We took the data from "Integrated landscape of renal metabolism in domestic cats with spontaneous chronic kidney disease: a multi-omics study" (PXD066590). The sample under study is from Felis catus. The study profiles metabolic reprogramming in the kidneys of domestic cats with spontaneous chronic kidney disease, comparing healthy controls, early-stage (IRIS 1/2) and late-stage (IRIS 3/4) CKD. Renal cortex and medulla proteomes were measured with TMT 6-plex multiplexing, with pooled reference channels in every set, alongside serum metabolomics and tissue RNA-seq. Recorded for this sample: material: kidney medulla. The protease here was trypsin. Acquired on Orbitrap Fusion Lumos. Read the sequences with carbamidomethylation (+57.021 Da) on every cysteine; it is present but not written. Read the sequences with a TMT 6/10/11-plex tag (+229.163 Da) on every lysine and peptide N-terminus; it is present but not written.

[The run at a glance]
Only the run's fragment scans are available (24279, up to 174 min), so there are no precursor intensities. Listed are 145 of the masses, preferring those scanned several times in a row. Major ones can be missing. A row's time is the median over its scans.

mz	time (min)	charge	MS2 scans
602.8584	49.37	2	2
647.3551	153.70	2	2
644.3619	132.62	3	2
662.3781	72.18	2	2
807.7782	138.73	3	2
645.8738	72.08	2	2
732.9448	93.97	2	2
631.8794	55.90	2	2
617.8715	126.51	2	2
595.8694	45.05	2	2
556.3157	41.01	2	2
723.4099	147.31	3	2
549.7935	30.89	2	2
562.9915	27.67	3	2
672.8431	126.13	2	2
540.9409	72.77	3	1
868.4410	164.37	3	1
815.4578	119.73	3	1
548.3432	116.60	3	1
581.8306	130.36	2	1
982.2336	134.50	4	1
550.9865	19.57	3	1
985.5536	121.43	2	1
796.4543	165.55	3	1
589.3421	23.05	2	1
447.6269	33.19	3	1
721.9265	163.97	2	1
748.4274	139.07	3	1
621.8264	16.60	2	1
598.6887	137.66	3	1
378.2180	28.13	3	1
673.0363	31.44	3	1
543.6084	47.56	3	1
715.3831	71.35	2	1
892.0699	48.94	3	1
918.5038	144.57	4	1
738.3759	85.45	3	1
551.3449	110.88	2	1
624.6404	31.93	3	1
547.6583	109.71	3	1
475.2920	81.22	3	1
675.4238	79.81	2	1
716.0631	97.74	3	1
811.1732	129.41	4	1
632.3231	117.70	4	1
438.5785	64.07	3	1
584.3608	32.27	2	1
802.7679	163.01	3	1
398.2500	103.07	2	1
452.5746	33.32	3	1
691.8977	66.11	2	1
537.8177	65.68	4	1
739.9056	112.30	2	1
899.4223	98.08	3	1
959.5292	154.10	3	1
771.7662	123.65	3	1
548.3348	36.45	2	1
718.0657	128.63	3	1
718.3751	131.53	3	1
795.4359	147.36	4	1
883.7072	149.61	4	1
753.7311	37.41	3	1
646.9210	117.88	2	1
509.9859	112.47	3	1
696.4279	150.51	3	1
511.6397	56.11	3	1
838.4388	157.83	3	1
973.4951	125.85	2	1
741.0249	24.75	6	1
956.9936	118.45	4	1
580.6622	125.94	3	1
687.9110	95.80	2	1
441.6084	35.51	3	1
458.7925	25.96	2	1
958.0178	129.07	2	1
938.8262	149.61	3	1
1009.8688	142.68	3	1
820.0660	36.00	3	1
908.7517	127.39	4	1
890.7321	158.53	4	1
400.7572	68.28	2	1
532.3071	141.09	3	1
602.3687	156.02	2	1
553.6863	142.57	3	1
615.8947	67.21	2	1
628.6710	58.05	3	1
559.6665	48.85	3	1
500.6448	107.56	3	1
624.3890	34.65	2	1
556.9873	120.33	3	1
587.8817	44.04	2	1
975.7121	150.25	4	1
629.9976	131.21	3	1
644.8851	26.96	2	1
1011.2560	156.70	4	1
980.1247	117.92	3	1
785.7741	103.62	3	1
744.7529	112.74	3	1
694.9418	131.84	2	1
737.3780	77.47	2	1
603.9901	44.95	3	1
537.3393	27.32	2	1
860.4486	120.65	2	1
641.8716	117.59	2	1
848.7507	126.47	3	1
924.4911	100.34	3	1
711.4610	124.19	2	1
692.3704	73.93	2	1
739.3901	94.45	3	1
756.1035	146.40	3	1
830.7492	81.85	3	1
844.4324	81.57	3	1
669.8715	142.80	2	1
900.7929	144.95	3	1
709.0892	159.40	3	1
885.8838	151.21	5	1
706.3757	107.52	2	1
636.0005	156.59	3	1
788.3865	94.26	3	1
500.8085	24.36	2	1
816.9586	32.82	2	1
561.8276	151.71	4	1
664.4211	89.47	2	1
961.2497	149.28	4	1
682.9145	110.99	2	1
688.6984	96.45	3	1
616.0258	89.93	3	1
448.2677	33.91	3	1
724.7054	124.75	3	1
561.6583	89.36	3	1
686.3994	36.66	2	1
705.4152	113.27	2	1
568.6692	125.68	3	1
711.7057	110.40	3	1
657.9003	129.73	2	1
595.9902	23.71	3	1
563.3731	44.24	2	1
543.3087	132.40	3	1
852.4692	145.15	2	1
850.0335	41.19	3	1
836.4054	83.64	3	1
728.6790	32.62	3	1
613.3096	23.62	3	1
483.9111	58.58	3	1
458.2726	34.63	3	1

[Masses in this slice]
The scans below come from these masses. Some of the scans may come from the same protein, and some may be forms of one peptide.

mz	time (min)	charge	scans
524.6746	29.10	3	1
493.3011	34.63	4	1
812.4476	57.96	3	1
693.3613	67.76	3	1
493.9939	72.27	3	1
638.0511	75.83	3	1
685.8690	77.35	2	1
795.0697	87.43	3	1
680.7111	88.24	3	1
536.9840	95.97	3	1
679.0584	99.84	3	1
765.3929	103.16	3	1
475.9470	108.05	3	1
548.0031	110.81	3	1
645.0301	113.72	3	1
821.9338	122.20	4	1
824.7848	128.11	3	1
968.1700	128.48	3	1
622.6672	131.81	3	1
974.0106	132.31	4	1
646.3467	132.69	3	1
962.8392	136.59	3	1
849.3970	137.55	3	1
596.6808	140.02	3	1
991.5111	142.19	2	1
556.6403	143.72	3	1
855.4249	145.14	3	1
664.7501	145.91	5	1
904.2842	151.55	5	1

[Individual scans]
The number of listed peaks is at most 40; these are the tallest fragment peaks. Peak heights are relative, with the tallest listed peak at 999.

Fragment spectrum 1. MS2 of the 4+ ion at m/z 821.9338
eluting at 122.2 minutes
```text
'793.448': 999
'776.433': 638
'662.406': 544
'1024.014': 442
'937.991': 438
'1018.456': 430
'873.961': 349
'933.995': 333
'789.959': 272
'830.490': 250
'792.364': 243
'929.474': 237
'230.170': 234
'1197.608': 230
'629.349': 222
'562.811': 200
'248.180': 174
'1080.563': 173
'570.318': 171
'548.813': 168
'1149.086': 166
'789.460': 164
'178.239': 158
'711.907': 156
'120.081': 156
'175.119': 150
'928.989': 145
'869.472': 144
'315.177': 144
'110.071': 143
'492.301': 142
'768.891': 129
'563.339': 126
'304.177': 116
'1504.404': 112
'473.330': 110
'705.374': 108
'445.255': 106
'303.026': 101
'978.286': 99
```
Peak labels: 175.119 -> y1 +R | 629.349 -> y6 | 315.177 -> y6 2+ | 768.891 -> y15 2+ | 873.961 -> y17 2+ +PL | 937.991 -> y18 2+ +Q | 1024.014 -> y20 2+ +GD | 1080.563 -> y21 2+ +I | 1149.086 -> y22 2+ +H | 1197.608 -> y23 2+ +P | 492.301 -> b2 +YV | 563.339 -> b3 +A | 662.406 -> b4 +V | 793.448 -> b5 +M | 562.811 -> b8 2+ +PPH | 705.374 -> b11 2+ +IGD | 928.989 -> y18-H2O 2+ | 929.474 -> y18-NH3 2+ | 445.255 -> internal PPHI | 110.071 -> immonium H | 230.170 -> whole tag
Rank 1: YVAVMPPHIGDQPLTGAYSVTLDGRGPSR picked at isotope +1, 90%

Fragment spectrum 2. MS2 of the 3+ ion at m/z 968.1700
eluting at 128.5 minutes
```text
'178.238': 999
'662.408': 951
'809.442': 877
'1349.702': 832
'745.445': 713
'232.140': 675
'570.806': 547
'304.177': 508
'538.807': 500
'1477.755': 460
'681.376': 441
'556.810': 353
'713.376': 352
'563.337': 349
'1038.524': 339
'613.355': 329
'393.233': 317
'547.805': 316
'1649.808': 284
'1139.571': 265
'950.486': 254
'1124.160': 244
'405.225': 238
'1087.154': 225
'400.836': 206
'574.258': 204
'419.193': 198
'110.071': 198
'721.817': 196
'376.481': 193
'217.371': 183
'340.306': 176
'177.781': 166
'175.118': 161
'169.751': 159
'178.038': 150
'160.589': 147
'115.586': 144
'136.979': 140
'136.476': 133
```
Peak labels: 175.118 -> y1 +R | 232.140 -> y2 +G | 1038.524 -> y10 | 1139.571 -> y11 +T | 1349.702 -> y13 +PL | 1477.755 -> y14 +Q | 1649.808 -> y16 +GD | 950.486 -> y18 2+ +HI | 393.233 -> b1 +Y | 563.337 -> b3 +VA | 662.408 -> b4 +V | 809.442 -> b5 +M[+15.9949] | 570.806 -> b8 2+ +PPH | 713.376 -> b11 2+ +IGD | 745.445 -> b5-CH4SO | 405.225 -> internal PHIG | 110.071 -> immonium H
Rank 1: YVAVM[+15.9949]PPHIGDQPLTGAYSVTLDGR, 99%

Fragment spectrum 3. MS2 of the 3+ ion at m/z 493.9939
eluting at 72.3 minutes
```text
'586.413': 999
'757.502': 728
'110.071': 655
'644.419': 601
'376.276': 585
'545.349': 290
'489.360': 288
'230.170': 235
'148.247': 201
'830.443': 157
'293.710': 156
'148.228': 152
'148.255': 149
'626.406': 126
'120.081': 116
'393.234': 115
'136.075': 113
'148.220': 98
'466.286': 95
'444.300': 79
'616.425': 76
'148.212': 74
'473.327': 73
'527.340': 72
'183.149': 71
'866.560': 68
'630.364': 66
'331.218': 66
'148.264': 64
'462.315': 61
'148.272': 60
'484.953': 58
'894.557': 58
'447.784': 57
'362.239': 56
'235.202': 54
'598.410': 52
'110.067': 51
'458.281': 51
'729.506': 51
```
Peak labels: 376.276 -> y1 +K | 489.360 -> y2 +L | 586.413 -> y3 +P | 293.710 -> y3 2+ | 362.239 -> y4 2+ +H | 331.218 -> b1 +T | 444.300 -> b2 +L | 545.349 -> b3 +T | 644.419 -> b4 +V | 757.502 -> b5 +L | 894.557 -> b6 +H | 447.784 -> b6 2+ | 527.340 -> b3-H2O | 626.406 -> b4-H2O | 616.425 -> a4 | 729.506 -> a5 | 110.071 -> immonium H | 230.170 -> whole tag
Rank 1: TLTVLHPLK, 99%

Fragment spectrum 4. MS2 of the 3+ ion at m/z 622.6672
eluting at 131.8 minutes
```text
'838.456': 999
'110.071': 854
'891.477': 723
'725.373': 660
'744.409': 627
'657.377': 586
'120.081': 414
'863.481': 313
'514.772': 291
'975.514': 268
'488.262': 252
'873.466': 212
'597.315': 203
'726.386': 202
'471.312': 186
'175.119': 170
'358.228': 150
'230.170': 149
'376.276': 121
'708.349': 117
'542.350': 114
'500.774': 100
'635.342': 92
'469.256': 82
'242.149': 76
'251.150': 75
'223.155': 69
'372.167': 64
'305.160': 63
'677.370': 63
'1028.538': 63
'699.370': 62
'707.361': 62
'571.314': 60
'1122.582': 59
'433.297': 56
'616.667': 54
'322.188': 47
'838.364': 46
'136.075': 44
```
Peak labels: 175.119 -> y1 +R | 322.188 -> y2 +F | 469.256 -> y3 +F | 597.315 -> y4 +Q | 725.373 -> y5 +Q | 838.456 -> y6 +L | 975.514 -> y7 +H | 488.262 -> y7 2+ | 1122.582 -> y8 +F | 358.228 -> b1 +Q | 471.312 -> b2 +L | 542.350 -> b3 +A | 657.377 -> b4 +D | 744.409 -> b5 +S | 891.477 -> b6 +F | 1028.538 -> b7 +H | 514.772 -> b7 2+ | 571.314 -> b8 2+ +L | 635.342 -> b9 2+ +Q | 699.370 -> b10 2+ +Q | 305.160 -> y2-NH3 | 708.349 -> y5-NH3 | 873.466 -> b6-H2O | 863.481 -> a6 | 616.667 -> parent-H2O 3+ | 223.155 -> internal HL-CO | 242.149 -> internal LQ | 251.150 -> internal HL | 372.167 -> internal SFH | 110.071 -> immonium H | 120.081 -> immonium F | 230.170 -> whole tag
Rank 1: QLADSFHLQQFFR, 99%

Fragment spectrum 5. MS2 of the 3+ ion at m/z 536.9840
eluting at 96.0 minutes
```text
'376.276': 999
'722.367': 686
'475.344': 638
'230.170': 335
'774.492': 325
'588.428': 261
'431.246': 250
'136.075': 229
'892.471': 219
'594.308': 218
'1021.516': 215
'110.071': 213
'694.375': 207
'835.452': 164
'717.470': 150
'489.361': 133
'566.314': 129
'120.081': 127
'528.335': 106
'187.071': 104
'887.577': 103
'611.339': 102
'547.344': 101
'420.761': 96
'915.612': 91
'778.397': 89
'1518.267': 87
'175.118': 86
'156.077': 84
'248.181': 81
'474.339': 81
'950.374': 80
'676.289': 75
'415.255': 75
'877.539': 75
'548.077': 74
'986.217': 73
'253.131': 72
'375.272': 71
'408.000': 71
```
Peak labels: 376.276 -> y1 +K | 475.344 -> y2 +V | 588.428 -> y3 +L | 717.470 -> y4 +E | 774.492 -> y5 +G | 887.577 -> y6 +L | 431.246 -> b2 +SN | 594.308 -> b3 +Y | 722.367 -> b4 +Q | 835.452 -> b5 +L | 892.471 -> b6 +G | 1021.516 -> b7 +E | 566.314 -> a3 | 694.375 -> a4 | 187.071 -> internal GE | 136.075 -> immonium Y | 230.170 -> whole tag
Rank 1: SNYQLGELVK, 99%

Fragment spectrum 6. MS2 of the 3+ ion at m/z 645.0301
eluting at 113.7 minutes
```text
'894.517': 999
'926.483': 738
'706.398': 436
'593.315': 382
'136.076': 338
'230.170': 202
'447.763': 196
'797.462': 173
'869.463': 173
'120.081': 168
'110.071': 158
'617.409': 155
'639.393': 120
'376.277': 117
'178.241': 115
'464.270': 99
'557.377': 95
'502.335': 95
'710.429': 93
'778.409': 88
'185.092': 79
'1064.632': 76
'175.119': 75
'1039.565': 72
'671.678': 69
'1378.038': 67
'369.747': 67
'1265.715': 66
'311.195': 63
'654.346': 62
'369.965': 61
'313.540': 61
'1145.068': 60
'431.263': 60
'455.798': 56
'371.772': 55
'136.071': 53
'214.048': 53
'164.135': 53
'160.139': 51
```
Peak labels: 175.119 -> y1 +R | 502.335 -> y4 +TLL | 639.393 -> y5 +H | 710.429 -> y6 +A | 797.462 -> y7 +S | 894.517 -> y8 +P | 447.763 -> y8 2+ | 1064.632 -> y10 +GI | 464.270 -> b2 +YA | 593.315 -> b3 +E | 706.398 -> b4 +I | 869.463 -> b5 +Y | 926.483 -> b6 +G | 1039.565 -> b7 +I | 311.195 -> y5-H2O 2+ | 185.092 -> internal PS | 110.071 -> immonium H | 136.076 -> immonium Y | 230.170 -> whole tag
Rank 1: YAEIYGIPSAHTLLR, 99%

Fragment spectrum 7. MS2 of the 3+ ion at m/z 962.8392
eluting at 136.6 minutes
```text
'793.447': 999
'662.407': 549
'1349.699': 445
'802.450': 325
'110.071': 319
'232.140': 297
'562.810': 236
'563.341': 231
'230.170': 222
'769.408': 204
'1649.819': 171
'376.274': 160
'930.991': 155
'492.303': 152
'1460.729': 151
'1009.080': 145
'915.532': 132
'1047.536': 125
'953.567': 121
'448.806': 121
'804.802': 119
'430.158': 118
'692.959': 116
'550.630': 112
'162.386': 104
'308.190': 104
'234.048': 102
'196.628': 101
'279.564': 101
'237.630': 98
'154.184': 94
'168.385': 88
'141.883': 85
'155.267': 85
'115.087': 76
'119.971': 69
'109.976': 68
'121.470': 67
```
Relative to scan 2, this peptide measures about 15.99 Da lighter. The peaks in common include scan 2's b3, b4, y2, y13 and y16. Shifted by that mass, divided by the ion's charge: that scan's b5 to 793.447, b8 2+ to 562.810.
Peak labels: 232.140 -> y2 +GR | 1349.699 -> y13 | 1649.819 -> y16 +GDQ | 1047.536 -> y20 2+ | 492.303 -> b2 +YV | 563.341 -> b3 +A | 662.407 -> b4 +V | 793.447 -> b5 +M | 562.810 -> b8 2+ +PPH | 769.408 -> b12 2+ | 1460.729 -> y14-NH3 | 110.071 -> immonium H | 230.170 -> whole tag
Rank 1: YVAVMPPHIGDQPLTGAYSVTLDGR, 90%

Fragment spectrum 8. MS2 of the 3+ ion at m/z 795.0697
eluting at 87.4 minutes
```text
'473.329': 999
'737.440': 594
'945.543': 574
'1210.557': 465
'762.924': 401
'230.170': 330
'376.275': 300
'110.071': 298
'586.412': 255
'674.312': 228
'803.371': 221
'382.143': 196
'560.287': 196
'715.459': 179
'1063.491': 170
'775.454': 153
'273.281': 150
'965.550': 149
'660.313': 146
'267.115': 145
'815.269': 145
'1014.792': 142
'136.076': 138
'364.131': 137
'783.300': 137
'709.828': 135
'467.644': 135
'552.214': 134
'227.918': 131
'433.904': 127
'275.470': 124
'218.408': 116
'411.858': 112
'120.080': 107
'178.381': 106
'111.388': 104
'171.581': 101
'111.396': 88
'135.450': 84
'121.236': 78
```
Peak labels: 376.275 -> y1 +K | 737.440 -> y4 +PYT | 965.550 -> y6 +VE | 560.287 -> b3 +SQN[+0.9840] | 803.371 -> b6 +GGE | 1063.491 -> b8 +PY | 1210.557 -> b9 +F | 674.312 -> b10 2+ +H | 709.828 -> b11 2+ +A | 110.071 -> immonium H | 120.080 -> immonium F | 136.076 -> immonium Y | 230.170 -> whole tag
Rank 1: SQN[+0.9840]GGEPYFHAVEPYTK, 95%

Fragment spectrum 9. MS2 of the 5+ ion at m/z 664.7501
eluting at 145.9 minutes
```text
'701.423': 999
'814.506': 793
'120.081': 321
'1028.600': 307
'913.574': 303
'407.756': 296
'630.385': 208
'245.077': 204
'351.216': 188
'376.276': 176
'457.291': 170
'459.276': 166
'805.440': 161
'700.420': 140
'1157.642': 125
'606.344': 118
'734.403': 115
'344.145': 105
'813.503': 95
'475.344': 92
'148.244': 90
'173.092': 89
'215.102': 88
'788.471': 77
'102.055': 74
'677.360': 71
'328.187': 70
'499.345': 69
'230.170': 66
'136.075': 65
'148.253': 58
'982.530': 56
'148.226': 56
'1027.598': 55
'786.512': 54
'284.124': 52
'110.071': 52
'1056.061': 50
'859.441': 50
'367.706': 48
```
Peak labels: 376.276 -> y1 +K | 475.344 -> y2 +V | 788.471 -> y5 +SPE | 677.360 -> y10 2+ | 982.530 -> y16 2+ | 1056.061 -> y17 2+ +F | 459.276 -> b3 +AGT | 606.344 -> b4 +F | 734.403 -> b5 +Q | 805.440 -> b6 +A | 102.055 -> immonium E | 110.071 -> immonium H | 120.081 -> immonium F | 136.075 -> immonium Y | 230.170 -> whole tag
Rank 1: AGTFQAFEQFGQQLLAHGHYASPEVK, 90%

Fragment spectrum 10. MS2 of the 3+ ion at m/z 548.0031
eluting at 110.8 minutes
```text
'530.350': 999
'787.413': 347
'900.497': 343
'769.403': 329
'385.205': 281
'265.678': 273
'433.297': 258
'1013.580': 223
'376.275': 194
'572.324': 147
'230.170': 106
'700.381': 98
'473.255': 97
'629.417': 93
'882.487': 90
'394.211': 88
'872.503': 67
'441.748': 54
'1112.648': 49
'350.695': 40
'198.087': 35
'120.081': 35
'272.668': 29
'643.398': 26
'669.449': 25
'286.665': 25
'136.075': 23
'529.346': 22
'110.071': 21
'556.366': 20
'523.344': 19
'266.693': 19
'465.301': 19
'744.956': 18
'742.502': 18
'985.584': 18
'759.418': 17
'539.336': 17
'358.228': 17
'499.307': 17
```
Peak labels: 376.275 -> y1 +K | 433.297 -> y2 +G | 530.350 -> y3 +P | 265.678 -> y3 2+ | 629.417 -> y4 +V | 742.502 -> y5 +L | 358.228 -> b1 +Q | 473.255 -> b2 +D | 572.324 -> b3 +V | 700.381 -> b4 +Q | 787.413 -> b5 +S | 900.497 -> b6 +L | 1013.580 -> b7 +L | 1112.648 -> b8 +V | 769.403 -> b5-H2O | 882.487 -> b6-H2O | 759.418 -> a5 | 872.503 -> a6 | 985.584 -> a7 | 230.170 -> whole tag
Rank 1: QDVQSLLVPGK, 99%

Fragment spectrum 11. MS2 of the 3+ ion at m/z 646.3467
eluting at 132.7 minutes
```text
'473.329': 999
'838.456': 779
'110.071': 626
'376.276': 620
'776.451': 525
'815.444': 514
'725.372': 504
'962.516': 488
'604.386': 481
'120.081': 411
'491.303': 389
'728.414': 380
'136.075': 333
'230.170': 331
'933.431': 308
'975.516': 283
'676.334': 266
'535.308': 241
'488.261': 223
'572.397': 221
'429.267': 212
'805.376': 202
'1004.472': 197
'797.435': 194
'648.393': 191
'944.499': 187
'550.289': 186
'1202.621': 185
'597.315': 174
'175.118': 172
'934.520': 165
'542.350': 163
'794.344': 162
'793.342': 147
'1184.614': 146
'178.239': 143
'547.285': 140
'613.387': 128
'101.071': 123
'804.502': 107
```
Compared with scan 4, the neutral mass is about 71.04 Da heavier. Shared peaks include that scan's y1, y4, y5, y6, y7 and y7 2+. Moved by the same mass: that scan's b1 to 429.267 (b2 here), b2 to 542.350 (b3 here), b3 to 613.387 (b4 here), b4 to 728.414 (b5 here), b5 to 815.444 (b6 here).
Peak labels: 175.118 -> y1 +R | 597.315 -> y4 +QFF | 725.372 -> y5 +Q | 838.456 -> y6 +L | 975.516 -> y7 +H | 488.261 -> y7 2+ | 429.267 -> b2 +AQ | 542.350 -> b3 +L | 613.387 -> b4 +A | 728.414 -> b5 +D | 815.444 -> b6 +S | 962.516 -> b7 +F | 550.289 -> b8 2+ +H | 797.435 -> b6-H2O | 944.499 -> b7-H2O | 934.520 -> a7 | 101.071 -> immonium Q | 110.071 -> immonium H | 120.081 -> immonium F | 230.170 -> whole tag
Rank 1: AQLADSFHLQQFFR, 99%

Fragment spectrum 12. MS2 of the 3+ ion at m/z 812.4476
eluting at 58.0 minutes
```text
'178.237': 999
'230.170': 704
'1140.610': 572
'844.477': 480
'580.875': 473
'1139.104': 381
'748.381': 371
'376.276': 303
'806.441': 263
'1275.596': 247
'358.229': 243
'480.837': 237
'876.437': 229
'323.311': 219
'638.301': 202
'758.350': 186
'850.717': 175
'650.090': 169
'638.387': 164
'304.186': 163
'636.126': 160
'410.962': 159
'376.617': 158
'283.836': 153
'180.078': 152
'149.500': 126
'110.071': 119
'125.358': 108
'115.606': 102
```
Peak labels: 376.276 -> y1 +K | 480.837 -> y4 2+ +NIK | 580.875 -> y6 2+ +AE | 638.387 -> y7 2+ +D | 844.477 -> y11 2+ | 358.229 -> b1 +Q | 748.381 -> b4 +FQD | 876.437 -> b6 +AG | 1275.596 -> b9 +HFD | 638.301 -> b9 2+ | 806.441 -> parent-H2O 3+ | 110.071 -> immonium H | 230.170 -> whole tag
Rank 1: QFQDAGHFDAENIKK, 99%

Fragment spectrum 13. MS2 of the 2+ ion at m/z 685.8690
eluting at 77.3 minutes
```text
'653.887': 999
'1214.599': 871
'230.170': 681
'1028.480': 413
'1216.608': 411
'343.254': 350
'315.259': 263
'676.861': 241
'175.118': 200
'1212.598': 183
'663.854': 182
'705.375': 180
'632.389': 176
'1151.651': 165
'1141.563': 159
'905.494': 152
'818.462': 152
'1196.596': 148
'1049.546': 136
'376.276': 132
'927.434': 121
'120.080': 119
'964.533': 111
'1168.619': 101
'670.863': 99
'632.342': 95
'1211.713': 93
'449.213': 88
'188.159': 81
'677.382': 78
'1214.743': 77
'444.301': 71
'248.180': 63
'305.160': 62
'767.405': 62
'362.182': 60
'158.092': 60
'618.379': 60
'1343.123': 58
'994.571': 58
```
Peak labels: 175.118 -> y1 +R | 767.405 -> y7 | 927.434 -> y8 +C | 1028.480 -> y9 +T | 343.254 -> b1 +L | 444.301 -> b2 +T | 705.375 -> b4 +CT | 818.462 -> b5 +L | 905.494 -> b6 +S | 1049.546 -> b8 +SG | 158.092 -> y1-NH3 | 305.160 -> y2-NH3 | 362.182 -> y3-NH3 | 449.213 -> y4-NH3 | 315.259 -> a1 | 677.382 -> a4 | 676.861 -> parent-H2O 2+ | 120.080 -> immonium F | 230.170 -> whole tag
Rank 1: LTCTLSSGFR, 99%

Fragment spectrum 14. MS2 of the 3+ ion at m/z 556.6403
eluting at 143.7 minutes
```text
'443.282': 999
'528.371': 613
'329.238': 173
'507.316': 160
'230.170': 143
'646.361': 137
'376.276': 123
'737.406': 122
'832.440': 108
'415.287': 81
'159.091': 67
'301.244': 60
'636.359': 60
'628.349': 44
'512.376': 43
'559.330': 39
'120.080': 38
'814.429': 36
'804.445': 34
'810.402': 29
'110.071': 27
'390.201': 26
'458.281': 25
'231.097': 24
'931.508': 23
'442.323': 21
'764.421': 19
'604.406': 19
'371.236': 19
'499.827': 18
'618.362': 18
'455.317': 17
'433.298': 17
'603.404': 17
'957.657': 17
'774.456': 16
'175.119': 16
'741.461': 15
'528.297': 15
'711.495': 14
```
Peak labels: 376.276 -> y1 +K | 507.316 -> y2 +M | 636.359 -> y3 +E | 737.406 -> y4 +T | 458.281 -> b2 +DL | 559.330 -> b3 +T | 646.361 -> b4 +S | 832.440 -> b5 +W | 931.508 -> b6 +V | 628.349 -> b4-H2O | 814.429 -> b5-H2O | 618.362 -> a4 | 804.445 -> a5 | 159.091 -> immonium W | 230.170 -> whole tag
Rank 1: DLTSWVTEMK, 99%

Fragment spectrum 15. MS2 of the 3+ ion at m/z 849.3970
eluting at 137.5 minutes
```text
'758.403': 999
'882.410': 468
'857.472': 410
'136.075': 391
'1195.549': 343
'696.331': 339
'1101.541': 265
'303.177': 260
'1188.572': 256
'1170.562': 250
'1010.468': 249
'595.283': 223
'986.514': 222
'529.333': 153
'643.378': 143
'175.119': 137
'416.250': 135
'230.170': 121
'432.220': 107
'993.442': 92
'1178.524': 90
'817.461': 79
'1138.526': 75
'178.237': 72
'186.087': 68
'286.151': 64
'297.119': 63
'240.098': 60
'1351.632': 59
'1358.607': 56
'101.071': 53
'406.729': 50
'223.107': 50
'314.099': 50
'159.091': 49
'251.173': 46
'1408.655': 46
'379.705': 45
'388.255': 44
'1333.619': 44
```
Peak labels: 175.119 -> y1 +R | 303.177 -> y2 +Q | 432.220 -> y3 +E | 595.283 -> y4 +Y | 696.331 -> y5 +T | 882.410 -> y6 +W | 1010.468 -> y7 +Q | 1138.526 -> y8 +Q | 1195.549 -> y9 +G | 1358.607 -> y10 +Y | 416.250 -> b1 +W | 529.333 -> b2 +I | 643.378 -> b3 +N | 758.403 -> b4 +D | 857.472 -> b5 +V | 986.514 -> b6 +E | 1101.541 -> b7 +D | 1188.572 -> b8 +S | 1351.632 -> b9 +Y | 1408.655 -> b10 +G | 286.151 -> y2-NH3 | 993.442 -> y7-NH3 | 1178.524 -> y9-NH3 | 1170.562 -> b8-H2O | 1333.619 -> b9-H2O | 388.255 -> a1 | 186.087 -> internal GQ | 101.071 -> immonium Q | 136.075 -> immonium Y | 159.091 -> immonium W | 230.170 -> whole tag
Rank 1: WINDVEDSYGQQWTYEQR, 99%

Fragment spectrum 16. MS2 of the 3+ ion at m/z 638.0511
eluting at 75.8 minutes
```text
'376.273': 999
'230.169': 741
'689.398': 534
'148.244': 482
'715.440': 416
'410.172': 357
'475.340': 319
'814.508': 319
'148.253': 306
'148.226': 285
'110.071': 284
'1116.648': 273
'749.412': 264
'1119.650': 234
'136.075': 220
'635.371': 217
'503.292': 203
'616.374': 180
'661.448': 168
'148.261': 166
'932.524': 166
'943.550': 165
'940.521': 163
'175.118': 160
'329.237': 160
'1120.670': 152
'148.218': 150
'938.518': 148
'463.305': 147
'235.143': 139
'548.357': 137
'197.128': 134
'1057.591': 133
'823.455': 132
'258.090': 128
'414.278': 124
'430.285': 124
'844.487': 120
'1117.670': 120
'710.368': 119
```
Peak labels: -
Rank 1: no peptide assigned

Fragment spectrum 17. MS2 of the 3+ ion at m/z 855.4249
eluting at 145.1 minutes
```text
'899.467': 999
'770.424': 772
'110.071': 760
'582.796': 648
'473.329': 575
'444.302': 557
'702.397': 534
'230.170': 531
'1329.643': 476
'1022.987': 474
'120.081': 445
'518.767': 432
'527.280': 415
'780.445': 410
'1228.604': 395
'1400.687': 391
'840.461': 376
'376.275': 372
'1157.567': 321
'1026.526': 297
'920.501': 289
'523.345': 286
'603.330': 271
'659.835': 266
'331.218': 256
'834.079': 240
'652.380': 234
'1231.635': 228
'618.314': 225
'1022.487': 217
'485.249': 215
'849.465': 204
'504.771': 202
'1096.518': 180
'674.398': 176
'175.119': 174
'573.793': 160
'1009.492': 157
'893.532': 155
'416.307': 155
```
Peak labels: 175.119 -> y1 +R | 485.249 -> y3 +YF | 840.461 -> y6 +IIE | 1026.526 -> y8 +AD | 1157.567 -> y9 +M | 1228.604 -> y10 +A | 1329.643 -> y11 +T | 1400.687 -> y12 +A | 331.218 -> b1 +T | 444.302 -> b2 +I | 770.424 -> b5 +PND | 899.467 -> b6 +E | 518.767 -> b7 2+ +H | 582.796 -> b8 2+ +Q | 618.314 -> b9 2+ +A | 1009.492 -> y8-NH3 | 523.345 -> b3-H2O | 573.793 -> b8-H2O 2+ | 659.835 -> b10-H2O 2+ | 416.307 -> a2 | 110.071 -> immonium H | 120.081 -> immonium F | 230.170 -> whole tag
Rank 1: TIPNDEHQATAMADIIEYFR, 99%

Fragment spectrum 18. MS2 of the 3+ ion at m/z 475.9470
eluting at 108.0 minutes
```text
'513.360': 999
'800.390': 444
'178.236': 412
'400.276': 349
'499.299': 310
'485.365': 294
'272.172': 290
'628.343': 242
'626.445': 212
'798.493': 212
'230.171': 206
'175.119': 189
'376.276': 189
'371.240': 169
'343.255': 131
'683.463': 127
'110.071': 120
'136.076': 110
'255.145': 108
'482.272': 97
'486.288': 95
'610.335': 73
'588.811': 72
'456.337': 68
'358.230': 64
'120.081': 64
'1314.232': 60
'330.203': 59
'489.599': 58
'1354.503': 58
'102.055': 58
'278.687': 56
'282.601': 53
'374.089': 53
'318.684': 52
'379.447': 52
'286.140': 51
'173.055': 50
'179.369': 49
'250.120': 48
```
Peak labels: 175.119 -> y1 +R | 272.172 -> y2 +P | 371.240 -> y3 +V | 499.299 -> y4 +Q | 628.343 -> y5 +E | 800.390 -> y7 +GD | 343.255 -> b1 +L | 400.276 -> b2 +G | 513.360 -> b3 +L | 626.445 -> b4 +L | 683.463 -> b5 +G | 798.493 -> b6 +D | 255.145 -> y2-NH3 | 482.272 -> y4-NH3 | 610.335 -> y5-H2O | 485.365 -> a3 | 173.055 -> internal GD | 286.140 -> internal LGD | 102.055 -> immonium E | 230.171 -> whole tag
Rank 1: LGLLGDEQVPR, 99%

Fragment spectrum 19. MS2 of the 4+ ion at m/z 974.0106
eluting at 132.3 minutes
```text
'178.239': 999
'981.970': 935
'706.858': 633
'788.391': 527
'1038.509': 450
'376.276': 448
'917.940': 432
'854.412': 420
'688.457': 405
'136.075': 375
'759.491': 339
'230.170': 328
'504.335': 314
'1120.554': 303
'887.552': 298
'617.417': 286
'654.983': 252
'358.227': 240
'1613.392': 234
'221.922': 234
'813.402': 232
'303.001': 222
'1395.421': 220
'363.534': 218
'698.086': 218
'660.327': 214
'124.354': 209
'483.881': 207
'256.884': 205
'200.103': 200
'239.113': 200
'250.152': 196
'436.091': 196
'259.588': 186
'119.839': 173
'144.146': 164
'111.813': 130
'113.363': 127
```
Peak labels: 376.276 -> y1 +K | 504.335 -> y2 +Q | 617.417 -> y3 +L | 688.457 -> y4 +A | 759.491 -> y5 +A | 887.552 -> y6 +Q | 358.227 -> b1 +Q | 706.858 -> b9 2+ | 788.391 -> b10 2+ +Y | 917.940 -> b12 2+ +MQ | 981.970 -> b13 2+ +Q | 1038.509 -> b14 2+ +L | 200.103 -> internal QA | 136.075 -> immonium Y | 230.170 -> whole tag
Rank 1: QLQEQHYQQYMQQLYQAQLAQQQAALQK, 90%

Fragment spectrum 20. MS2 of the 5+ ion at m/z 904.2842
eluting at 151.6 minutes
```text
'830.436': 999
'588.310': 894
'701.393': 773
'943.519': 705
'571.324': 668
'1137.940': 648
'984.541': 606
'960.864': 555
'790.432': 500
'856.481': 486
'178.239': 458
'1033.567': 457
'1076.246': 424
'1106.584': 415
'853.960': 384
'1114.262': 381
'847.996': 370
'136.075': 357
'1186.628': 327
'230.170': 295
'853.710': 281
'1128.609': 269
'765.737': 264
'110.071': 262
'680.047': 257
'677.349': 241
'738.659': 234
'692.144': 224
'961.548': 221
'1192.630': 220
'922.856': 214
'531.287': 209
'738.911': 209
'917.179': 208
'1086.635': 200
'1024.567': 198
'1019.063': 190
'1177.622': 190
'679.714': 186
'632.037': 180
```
Peak labels: 531.287 -> y5 | 588.310 -> y6 +G | 701.393 -> y7 +L | 830.436 -> y8 +E | 943.519 -> y9 +L | 1106.584 -> y10 +Y | 1177.622 -> y11 +A | 677.349 -> b4 | 790.432 -> b5 +L | 856.481 -> b11 2+ | 571.324 -> b11 3+ | 961.548 -> b13 2+ +PL | 1019.063 -> b14 2+ +D | 679.714 -> b14 3+ | 765.737 -> b16 3+ +EE | 960.864 -> b19 3+ +LKD | 984.541 -> b20 3+ +A | 1033.567 -> b21 3+ +F | 1076.246 -> b22 3+ +Q | 1114.262 -> b23 3+ +N | 1137.940 -> b24 3+ +A | 110.071 -> immonium H | 136.075 -> immonium Y | 230.170 -> whole tag | 680.047 -> b14 3+ M+1
Rank 1: CSSILLHGKEQPLDEELKDAFQNAYLELGGLGER, 99%

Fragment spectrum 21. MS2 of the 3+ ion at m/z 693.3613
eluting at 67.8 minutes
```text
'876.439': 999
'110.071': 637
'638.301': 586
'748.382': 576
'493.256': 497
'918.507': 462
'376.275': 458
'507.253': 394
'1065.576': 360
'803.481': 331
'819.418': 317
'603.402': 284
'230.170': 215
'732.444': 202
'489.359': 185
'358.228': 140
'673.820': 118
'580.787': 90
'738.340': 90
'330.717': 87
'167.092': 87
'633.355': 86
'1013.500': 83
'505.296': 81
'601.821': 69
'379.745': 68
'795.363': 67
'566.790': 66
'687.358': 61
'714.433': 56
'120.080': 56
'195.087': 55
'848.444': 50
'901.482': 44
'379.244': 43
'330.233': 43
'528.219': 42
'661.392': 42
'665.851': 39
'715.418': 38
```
Against scan 12, the neutral mass is about 357.26 Da lighter. The peaks in common include scan 12's b1, b4, b6, b9 2+ and y1. Shifted by that mass, divided by the ion's charge: scan 12's y11 2+ to 665.851 (y10 2+ here).
Peak labels: 376.275 -> y1 +K | 489.359 -> y2 +I | 603.402 -> y3 +N | 732.444 -> y4 +E | 803.481 -> y5 +A | 918.507 -> y6 +D | 1065.576 -> y7 +F | 601.821 -> y8 2+ +H | 665.851 -> y10 2+ +AG | 358.228 -> b1 +Q | 505.296 -> b2 +F | 633.355 -> b3 +Q | 748.382 -> b4 +D | 819.418 -> b5 +A | 876.439 -> b6 +G | 1013.500 -> b7 +H | 507.253 -> b7 2+ | 580.787 -> b8 2+ +F | 638.301 -> b9 2+ +D | 673.820 -> b10 2+ +A | 738.340 -> b11 2+ +E | 795.363 -> b12 2+ +N | 714.433 -> y4-H2O | 715.418 -> y4-NH3 | 901.482 -> y6-NH3 | 330.233 -> a1 | 848.444 -> a6 | 687.358 -> parent-H2O 3+ | 167.092 -> internal GH-CO | 195.087 -> internal GH | 110.071 -> immonium H | 120.080 -> immonium F | 230.170 -> whole tag
Rank 1: QFQDAGHFDAENIK, 99%

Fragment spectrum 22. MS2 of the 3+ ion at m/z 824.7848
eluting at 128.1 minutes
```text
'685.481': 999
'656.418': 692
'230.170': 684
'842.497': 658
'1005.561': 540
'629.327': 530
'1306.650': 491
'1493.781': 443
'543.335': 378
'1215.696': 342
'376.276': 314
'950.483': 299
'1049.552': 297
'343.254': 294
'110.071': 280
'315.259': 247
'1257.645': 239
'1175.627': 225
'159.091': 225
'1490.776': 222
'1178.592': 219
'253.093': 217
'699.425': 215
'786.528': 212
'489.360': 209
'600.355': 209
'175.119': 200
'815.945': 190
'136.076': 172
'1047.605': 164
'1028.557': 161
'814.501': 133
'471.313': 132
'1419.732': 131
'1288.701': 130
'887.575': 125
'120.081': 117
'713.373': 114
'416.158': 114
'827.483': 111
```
Peak labels: 376.276 -> y1 +K | 489.360 -> y2 +L | 685.481 -> y4 +PV | 786.528 -> y5 +T | 887.575 -> y6 +T | 1047.605 -> y7 +C | 1215.696 -> y9 +PA | 543.335 -> b3 +AIE | 656.418 -> b4 +L | 842.497 -> b5 +W | 1005.561 -> b6 +Y | 1257.645 -> b8 +HD | 629.327 -> b8 2+ | 713.373 -> b10 2+ +PA | 814.501 -> a5 | 253.093 -> internal HD | 416.158 -> internal YHD | 110.071 -> immonium H | 136.076 -> immonium Y | 159.091 -> immonium W | 230.170 -> whole tag
Rank 1: AIELWYHDPACTTPVLK, 98%
Further peaks fit a co-eluting peptide: IQEVGAGSGFLWR (2+, m/z 824.95): 175.119 -> y1 | 471.313 -> b2 | 600.355 -> b3 | 699.425 -> b4 | 827.483 -> b6 | 950.483 -> y9 | 1028.557 -> b9 | 1049.552 -> y10 | 1175.627 -> b10 | 1178.592 -> y11 | 1306.650 -> y12

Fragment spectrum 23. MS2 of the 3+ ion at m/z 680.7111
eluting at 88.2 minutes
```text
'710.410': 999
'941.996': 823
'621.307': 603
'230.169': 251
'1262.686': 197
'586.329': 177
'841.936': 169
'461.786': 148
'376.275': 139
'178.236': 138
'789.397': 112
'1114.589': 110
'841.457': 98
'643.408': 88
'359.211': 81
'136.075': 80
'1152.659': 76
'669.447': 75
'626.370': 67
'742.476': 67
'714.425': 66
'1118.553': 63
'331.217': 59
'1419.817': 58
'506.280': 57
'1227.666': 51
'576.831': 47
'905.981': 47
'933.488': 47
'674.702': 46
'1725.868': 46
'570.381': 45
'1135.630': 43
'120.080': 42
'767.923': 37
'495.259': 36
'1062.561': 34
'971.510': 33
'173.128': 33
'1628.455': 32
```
Peak labels: 376.275 -> y1 +K | 461.786 -> y5 2+ | 1152.659 -> y7 +TE | 576.831 -> y7 2+ | 626.370 -> y8 2+ +V | 1419.817 -> y10 +PA | 710.410 -> y10 2+ | 767.923 -> y11 2+ +D | 841.457 -> y12 2+ +F | 359.211 -> b1 +E | 506.280 -> b2 +F | 621.307 -> b3 +D | 789.397 -> b5 +PA | 1118.553 -> b8 +VTE | 643.408 -> y3-NH3 | 742.476 -> y4-NH3 | 1135.630 -> y7-NH3 | 971.510 -> b7-H2O | 331.217 -> a1 | 674.702 -> parent-H2O 3+ | 120.080 -> immonium F | 136.075 -> immonium Y | 230.169 -> whole tag
Rank 1: EFDPAVTEYVQRK, 99%

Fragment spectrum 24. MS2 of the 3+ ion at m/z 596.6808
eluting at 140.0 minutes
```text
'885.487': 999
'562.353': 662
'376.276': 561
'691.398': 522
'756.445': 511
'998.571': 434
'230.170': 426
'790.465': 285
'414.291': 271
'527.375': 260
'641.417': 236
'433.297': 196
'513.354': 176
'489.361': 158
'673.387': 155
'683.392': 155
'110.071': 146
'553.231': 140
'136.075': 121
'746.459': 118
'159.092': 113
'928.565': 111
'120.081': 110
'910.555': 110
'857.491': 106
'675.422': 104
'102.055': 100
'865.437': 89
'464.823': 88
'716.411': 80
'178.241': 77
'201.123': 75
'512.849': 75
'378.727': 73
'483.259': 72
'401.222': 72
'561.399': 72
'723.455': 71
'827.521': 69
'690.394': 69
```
Peak labels: 376.276 -> y1 +K | 562.353 -> y2 +W | 691.398 -> y3 +E | 790.465 -> y4 +V | 414.291 -> b2 +AL | 527.375 -> b3 +I | 641.417 -> b4 +N | 756.445 -> b5 +D | 885.487 -> b6 +E | 998.571 -> b7 +L | 673.387 -> y3-H2O | 857.491 -> a6 | 102.055 -> immonium E | 159.092 -> immonium W | 230.170 -> whole tag
Rank 1: ALINDELVEWK, 99%

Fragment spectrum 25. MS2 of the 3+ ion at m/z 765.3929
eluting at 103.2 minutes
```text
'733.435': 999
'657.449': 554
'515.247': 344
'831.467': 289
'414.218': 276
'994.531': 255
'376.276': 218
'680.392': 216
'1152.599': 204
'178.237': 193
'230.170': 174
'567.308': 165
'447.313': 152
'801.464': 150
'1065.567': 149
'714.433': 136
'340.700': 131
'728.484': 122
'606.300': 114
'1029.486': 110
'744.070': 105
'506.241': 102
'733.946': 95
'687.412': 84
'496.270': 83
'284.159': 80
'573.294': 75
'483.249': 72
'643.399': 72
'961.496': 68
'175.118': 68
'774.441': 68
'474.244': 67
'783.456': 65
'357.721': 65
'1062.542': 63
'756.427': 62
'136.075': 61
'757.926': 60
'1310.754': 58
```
Peak labels: 175.118 -> y1 +R | 687.412 -> y6 | 774.441 -> y7 +S | 831.467 -> y8 +G | 994.531 -> y9 +Y | 1065.567 -> y10 +A | 1152.599 -> y11 +S | 496.270 -> b2 +HE | 567.308 -> b3 +A | 284.159 -> b3 2+ | 680.392 -> b4 +L | 340.700 -> b4 2+ | 414.218 -> b5 2+ +M[+15.9949] | 1029.486 -> b7 +SD | 515.247 -> b7 2+ | 506.241 -> b7-H2O 2+ | 606.300 -> b9-H2O 2+ | 136.075 -> immonium Y | 230.170 -> whole tag
Rank 1: HEALM[+15.9949]SDLSAYGSSIQALR, 99%

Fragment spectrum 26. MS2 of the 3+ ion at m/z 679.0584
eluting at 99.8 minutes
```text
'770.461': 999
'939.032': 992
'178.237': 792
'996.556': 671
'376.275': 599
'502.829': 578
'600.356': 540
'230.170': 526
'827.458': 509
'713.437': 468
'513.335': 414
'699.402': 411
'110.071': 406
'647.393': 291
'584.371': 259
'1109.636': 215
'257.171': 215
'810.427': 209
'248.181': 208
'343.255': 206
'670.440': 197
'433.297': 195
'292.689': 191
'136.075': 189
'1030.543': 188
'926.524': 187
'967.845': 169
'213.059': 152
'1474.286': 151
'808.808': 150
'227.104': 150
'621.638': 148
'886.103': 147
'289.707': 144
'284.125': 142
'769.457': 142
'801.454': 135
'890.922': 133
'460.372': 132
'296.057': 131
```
Peak labels: 376.275 -> y1 +K | 513.335 -> y2 +H | 257.171 -> y2 2+ | 584.371 -> y3 +A | 292.689 -> y3 2+ | 699.402 -> y4 +D | 827.458 -> y5 +Q | 926.524 -> y6 +V | 600.356 -> b4 | 713.437 -> b5 +L | 770.461 -> b6 +G | 996.556 -> b8 +PE | 1109.636 -> b9 +L | 810.427 -> y5-NH3 | 227.104 -> internal PE | 284.125 -> internal GPE | 110.071 -> immonium H | 230.170 -> whole tag
Rank 1: VEAALGPELVQDAHK, 99%

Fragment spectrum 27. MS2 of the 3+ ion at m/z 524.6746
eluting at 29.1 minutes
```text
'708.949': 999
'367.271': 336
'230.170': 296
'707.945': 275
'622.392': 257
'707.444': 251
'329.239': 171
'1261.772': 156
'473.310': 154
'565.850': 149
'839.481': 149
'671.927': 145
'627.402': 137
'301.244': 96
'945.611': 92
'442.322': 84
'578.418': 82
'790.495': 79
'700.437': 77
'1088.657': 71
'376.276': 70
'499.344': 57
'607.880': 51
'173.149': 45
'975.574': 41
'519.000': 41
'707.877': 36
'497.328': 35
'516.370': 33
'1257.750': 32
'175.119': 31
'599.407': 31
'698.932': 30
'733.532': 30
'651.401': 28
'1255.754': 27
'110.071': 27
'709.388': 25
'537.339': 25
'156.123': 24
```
Peak labels: 376.276 -> y1 +K | 733.532 -> y2 +K | 367.271 -> y2 2+ | 945.611 -> y4 +PD | 473.310 -> y4 2+ | 537.339 -> y5 2+ +Q | 565.850 -> y6 2+ +G | 622.392 -> y7 2+ +L | 329.239 -> b1 +V | 442.322 -> b2 +L | 499.344 -> b3 +G | 627.402 -> b4 +Q | 839.481 -> b6 +PD | 301.244 -> a1 | 599.407 -> a4 | 519.000 -> parent-NH3 3+ | 230.170 -> whole tag
Rank 1: VLGQPDKK, 99%

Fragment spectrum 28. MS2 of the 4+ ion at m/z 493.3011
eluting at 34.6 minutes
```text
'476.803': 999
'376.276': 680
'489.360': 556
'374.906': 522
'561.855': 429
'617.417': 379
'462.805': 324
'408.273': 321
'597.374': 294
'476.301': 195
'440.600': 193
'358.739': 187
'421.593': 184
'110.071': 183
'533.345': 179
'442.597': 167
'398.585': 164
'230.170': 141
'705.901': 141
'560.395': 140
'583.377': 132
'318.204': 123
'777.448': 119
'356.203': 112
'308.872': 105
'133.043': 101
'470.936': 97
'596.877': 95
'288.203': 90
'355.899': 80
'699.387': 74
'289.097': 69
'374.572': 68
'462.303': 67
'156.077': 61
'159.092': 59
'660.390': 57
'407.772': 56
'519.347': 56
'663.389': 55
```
Peak labels: 376.276 -> y1 +K | 489.360 -> y2 +L | 560.395 -> y3 +A | 617.417 -> y4 +G | 777.448 -> y5 +C | 358.739 -> b2 2+ +KE | 408.273 -> b3 2+ +V | 476.803 -> b4 2+ +H | 318.204 -> b4 3+ | 533.345 -> b5 2+ +L | 355.899 -> b5 3+ | 561.855 -> b6 2+ +G | 374.906 -> b6 3+ | 597.374 -> b7 2+ +A | 398.585 -> b7 3+ | 705.901 -> b9 2+ +CG | 470.936 -> b9 3+ | 289.097 -> internal GAC | 110.071 -> immonium H | 133.043 -> immonium C(cam) | 230.170 -> whole tag
Rank 1: KEVHLGACGALK, 99%

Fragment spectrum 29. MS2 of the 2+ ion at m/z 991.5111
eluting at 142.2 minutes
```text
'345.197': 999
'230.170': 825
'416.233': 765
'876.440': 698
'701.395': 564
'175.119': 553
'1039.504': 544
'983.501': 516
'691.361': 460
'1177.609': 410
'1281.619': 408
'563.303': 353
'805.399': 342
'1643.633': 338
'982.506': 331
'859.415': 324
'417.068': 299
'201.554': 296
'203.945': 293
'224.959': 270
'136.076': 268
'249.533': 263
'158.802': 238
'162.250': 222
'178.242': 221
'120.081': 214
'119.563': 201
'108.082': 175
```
Peak labels: 175.119 -> y1 +R | 701.395 -> y7 | 1177.609 -> y11 | 345.197 -> b1 +D | 416.233 -> b2 +A | 563.303 -> b3 +F | 691.361 -> b4 +Q | 805.399 -> b5 +N | 876.440 -> b6 +A | 1039.504 -> b7 +Y | 1281.619 -> b9 +LE | 859.415 -> b6-NH3 | 982.506 -> parent-H2O 2+ | 120.081 -> immonium F | 136.076 -> immonium Y | 230.170 -> whole tag
Rank 1: DAFQNAYLELGGLGER, 99%

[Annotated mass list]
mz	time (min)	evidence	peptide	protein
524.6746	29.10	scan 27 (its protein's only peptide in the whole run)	VLGQPDKK	G6PC1 (rests on one peptide)
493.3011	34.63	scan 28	KEVHLGACGALK	CTNND1
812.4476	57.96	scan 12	QFQDAGHFDAENIKK	SPTAN1
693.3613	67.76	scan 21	QFQDAGHFDAENIK	SPTAN1
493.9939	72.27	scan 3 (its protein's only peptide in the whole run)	TLTVLHPLK	YIPF5 (rests on one peptide)
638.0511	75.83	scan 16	unknown	-
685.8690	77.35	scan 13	LTCTLSSGFR	Ig-like domain-containing protein (A0ABI7XR15)
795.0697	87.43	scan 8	SQN[+0.9840]GGEPYFHAVEPYTK	STAT1
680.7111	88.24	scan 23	EFDPAVTEYVQRK	FBP1
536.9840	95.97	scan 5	SNYQLGELVK	XPO7
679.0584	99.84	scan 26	VEAALGPELVQDAHK	glutathione transferase (A0ABI7XWY5)
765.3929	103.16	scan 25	HEALM[+15.9949]SDLSAYGSSIQALR	SPTAN1
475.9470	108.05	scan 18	LGLLGDEQVPR	AASS
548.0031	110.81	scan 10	QDVQSLLVPGK	AASS
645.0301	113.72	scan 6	YAEIYGIPSAHTLLR	AASS
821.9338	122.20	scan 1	YVAVMPPHIGDQPLTGAYSVTLDGRGPSR picked at isotope +1	BLVRB
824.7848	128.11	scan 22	AIELWYHDPACTTPVLK	XPO7
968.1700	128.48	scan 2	YVAVM[+15.9949]PPHIGDQPLTGAYSVTLDGR	BLVRB
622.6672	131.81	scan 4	QLADSFHLQQFFR	SPTAN1
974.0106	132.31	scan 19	QLQEQHYQQYMQQLYQAQLAQQQAALQK	ACBD3
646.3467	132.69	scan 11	AQLADSFHLQQFFR	SPTAN1
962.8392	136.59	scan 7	YVAVMPPHIGDQPLTGAYSVTLDGR	BLVRB
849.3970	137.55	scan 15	WINDVEDSYGQQWTYEQR	ATP1A1
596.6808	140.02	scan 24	ALINDELVEWK	STAT1
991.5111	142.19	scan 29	DAFQNAYLELGGLGER	ATP1A1
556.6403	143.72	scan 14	DLTSWVTEMK	SPTAN1
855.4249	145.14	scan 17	TIPNDEHQATAMADIIEYFR	CASR
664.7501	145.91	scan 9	AGTFQAFEQFGQQLLAHGHYASPEVK	SPTAN1
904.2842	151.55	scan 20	CSSILLHGKEQPLDEELKDAFQNAYLELGGLGER	ATP1A1

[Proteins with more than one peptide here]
- Scans 1, 2 and 7: 2 peptides of NAD(P)-binding domain-containing protein (BLVRB, A0ABI8AMX9). These scans cover residues 168-196 of its 228 residues.
- Scans 4, 9, 11, 12, 14, 21 and 25: 7 peptides of Spectrin alpha, non-erythrocytic 1 (SPTAN1, A0ABI8AFI9). These scans cover residues 372-381, 567-580, 743-757, 932-950 and 1392-1417 of its 2498 residues.
- Scans 5 and 22: 2 peptides of Importin N-terminal domain-containing protein (XPO7, A0ABI7Z9S0). These scans cover residues 340-349 and 758-774 of its 1088 residues.
- Scans 6, 10 and 18: 3 peptides of Saccharopine dehydrogenase (NAD(+), L-glutamate-forming) (AASS, A0ABI7W0N0). These scans cover residues 396-406, 781-795 and 873-883 of its 999 residues.
- Scans 8 and 24: 2 peptides of Signal transducer and activator of transcription (STAT1, A0ABI7ZKF4). These scans cover residues 365-375 and 755-771 of its 885 residues.
- Scans 15, 20 and 29: 3 peptides of Sodium/potassium-transporting ATPase subunit alpha (ATP1A1, A0ABI8A2Q4). These scans cover residues 548-581 and 924-941 of its 1075 residues.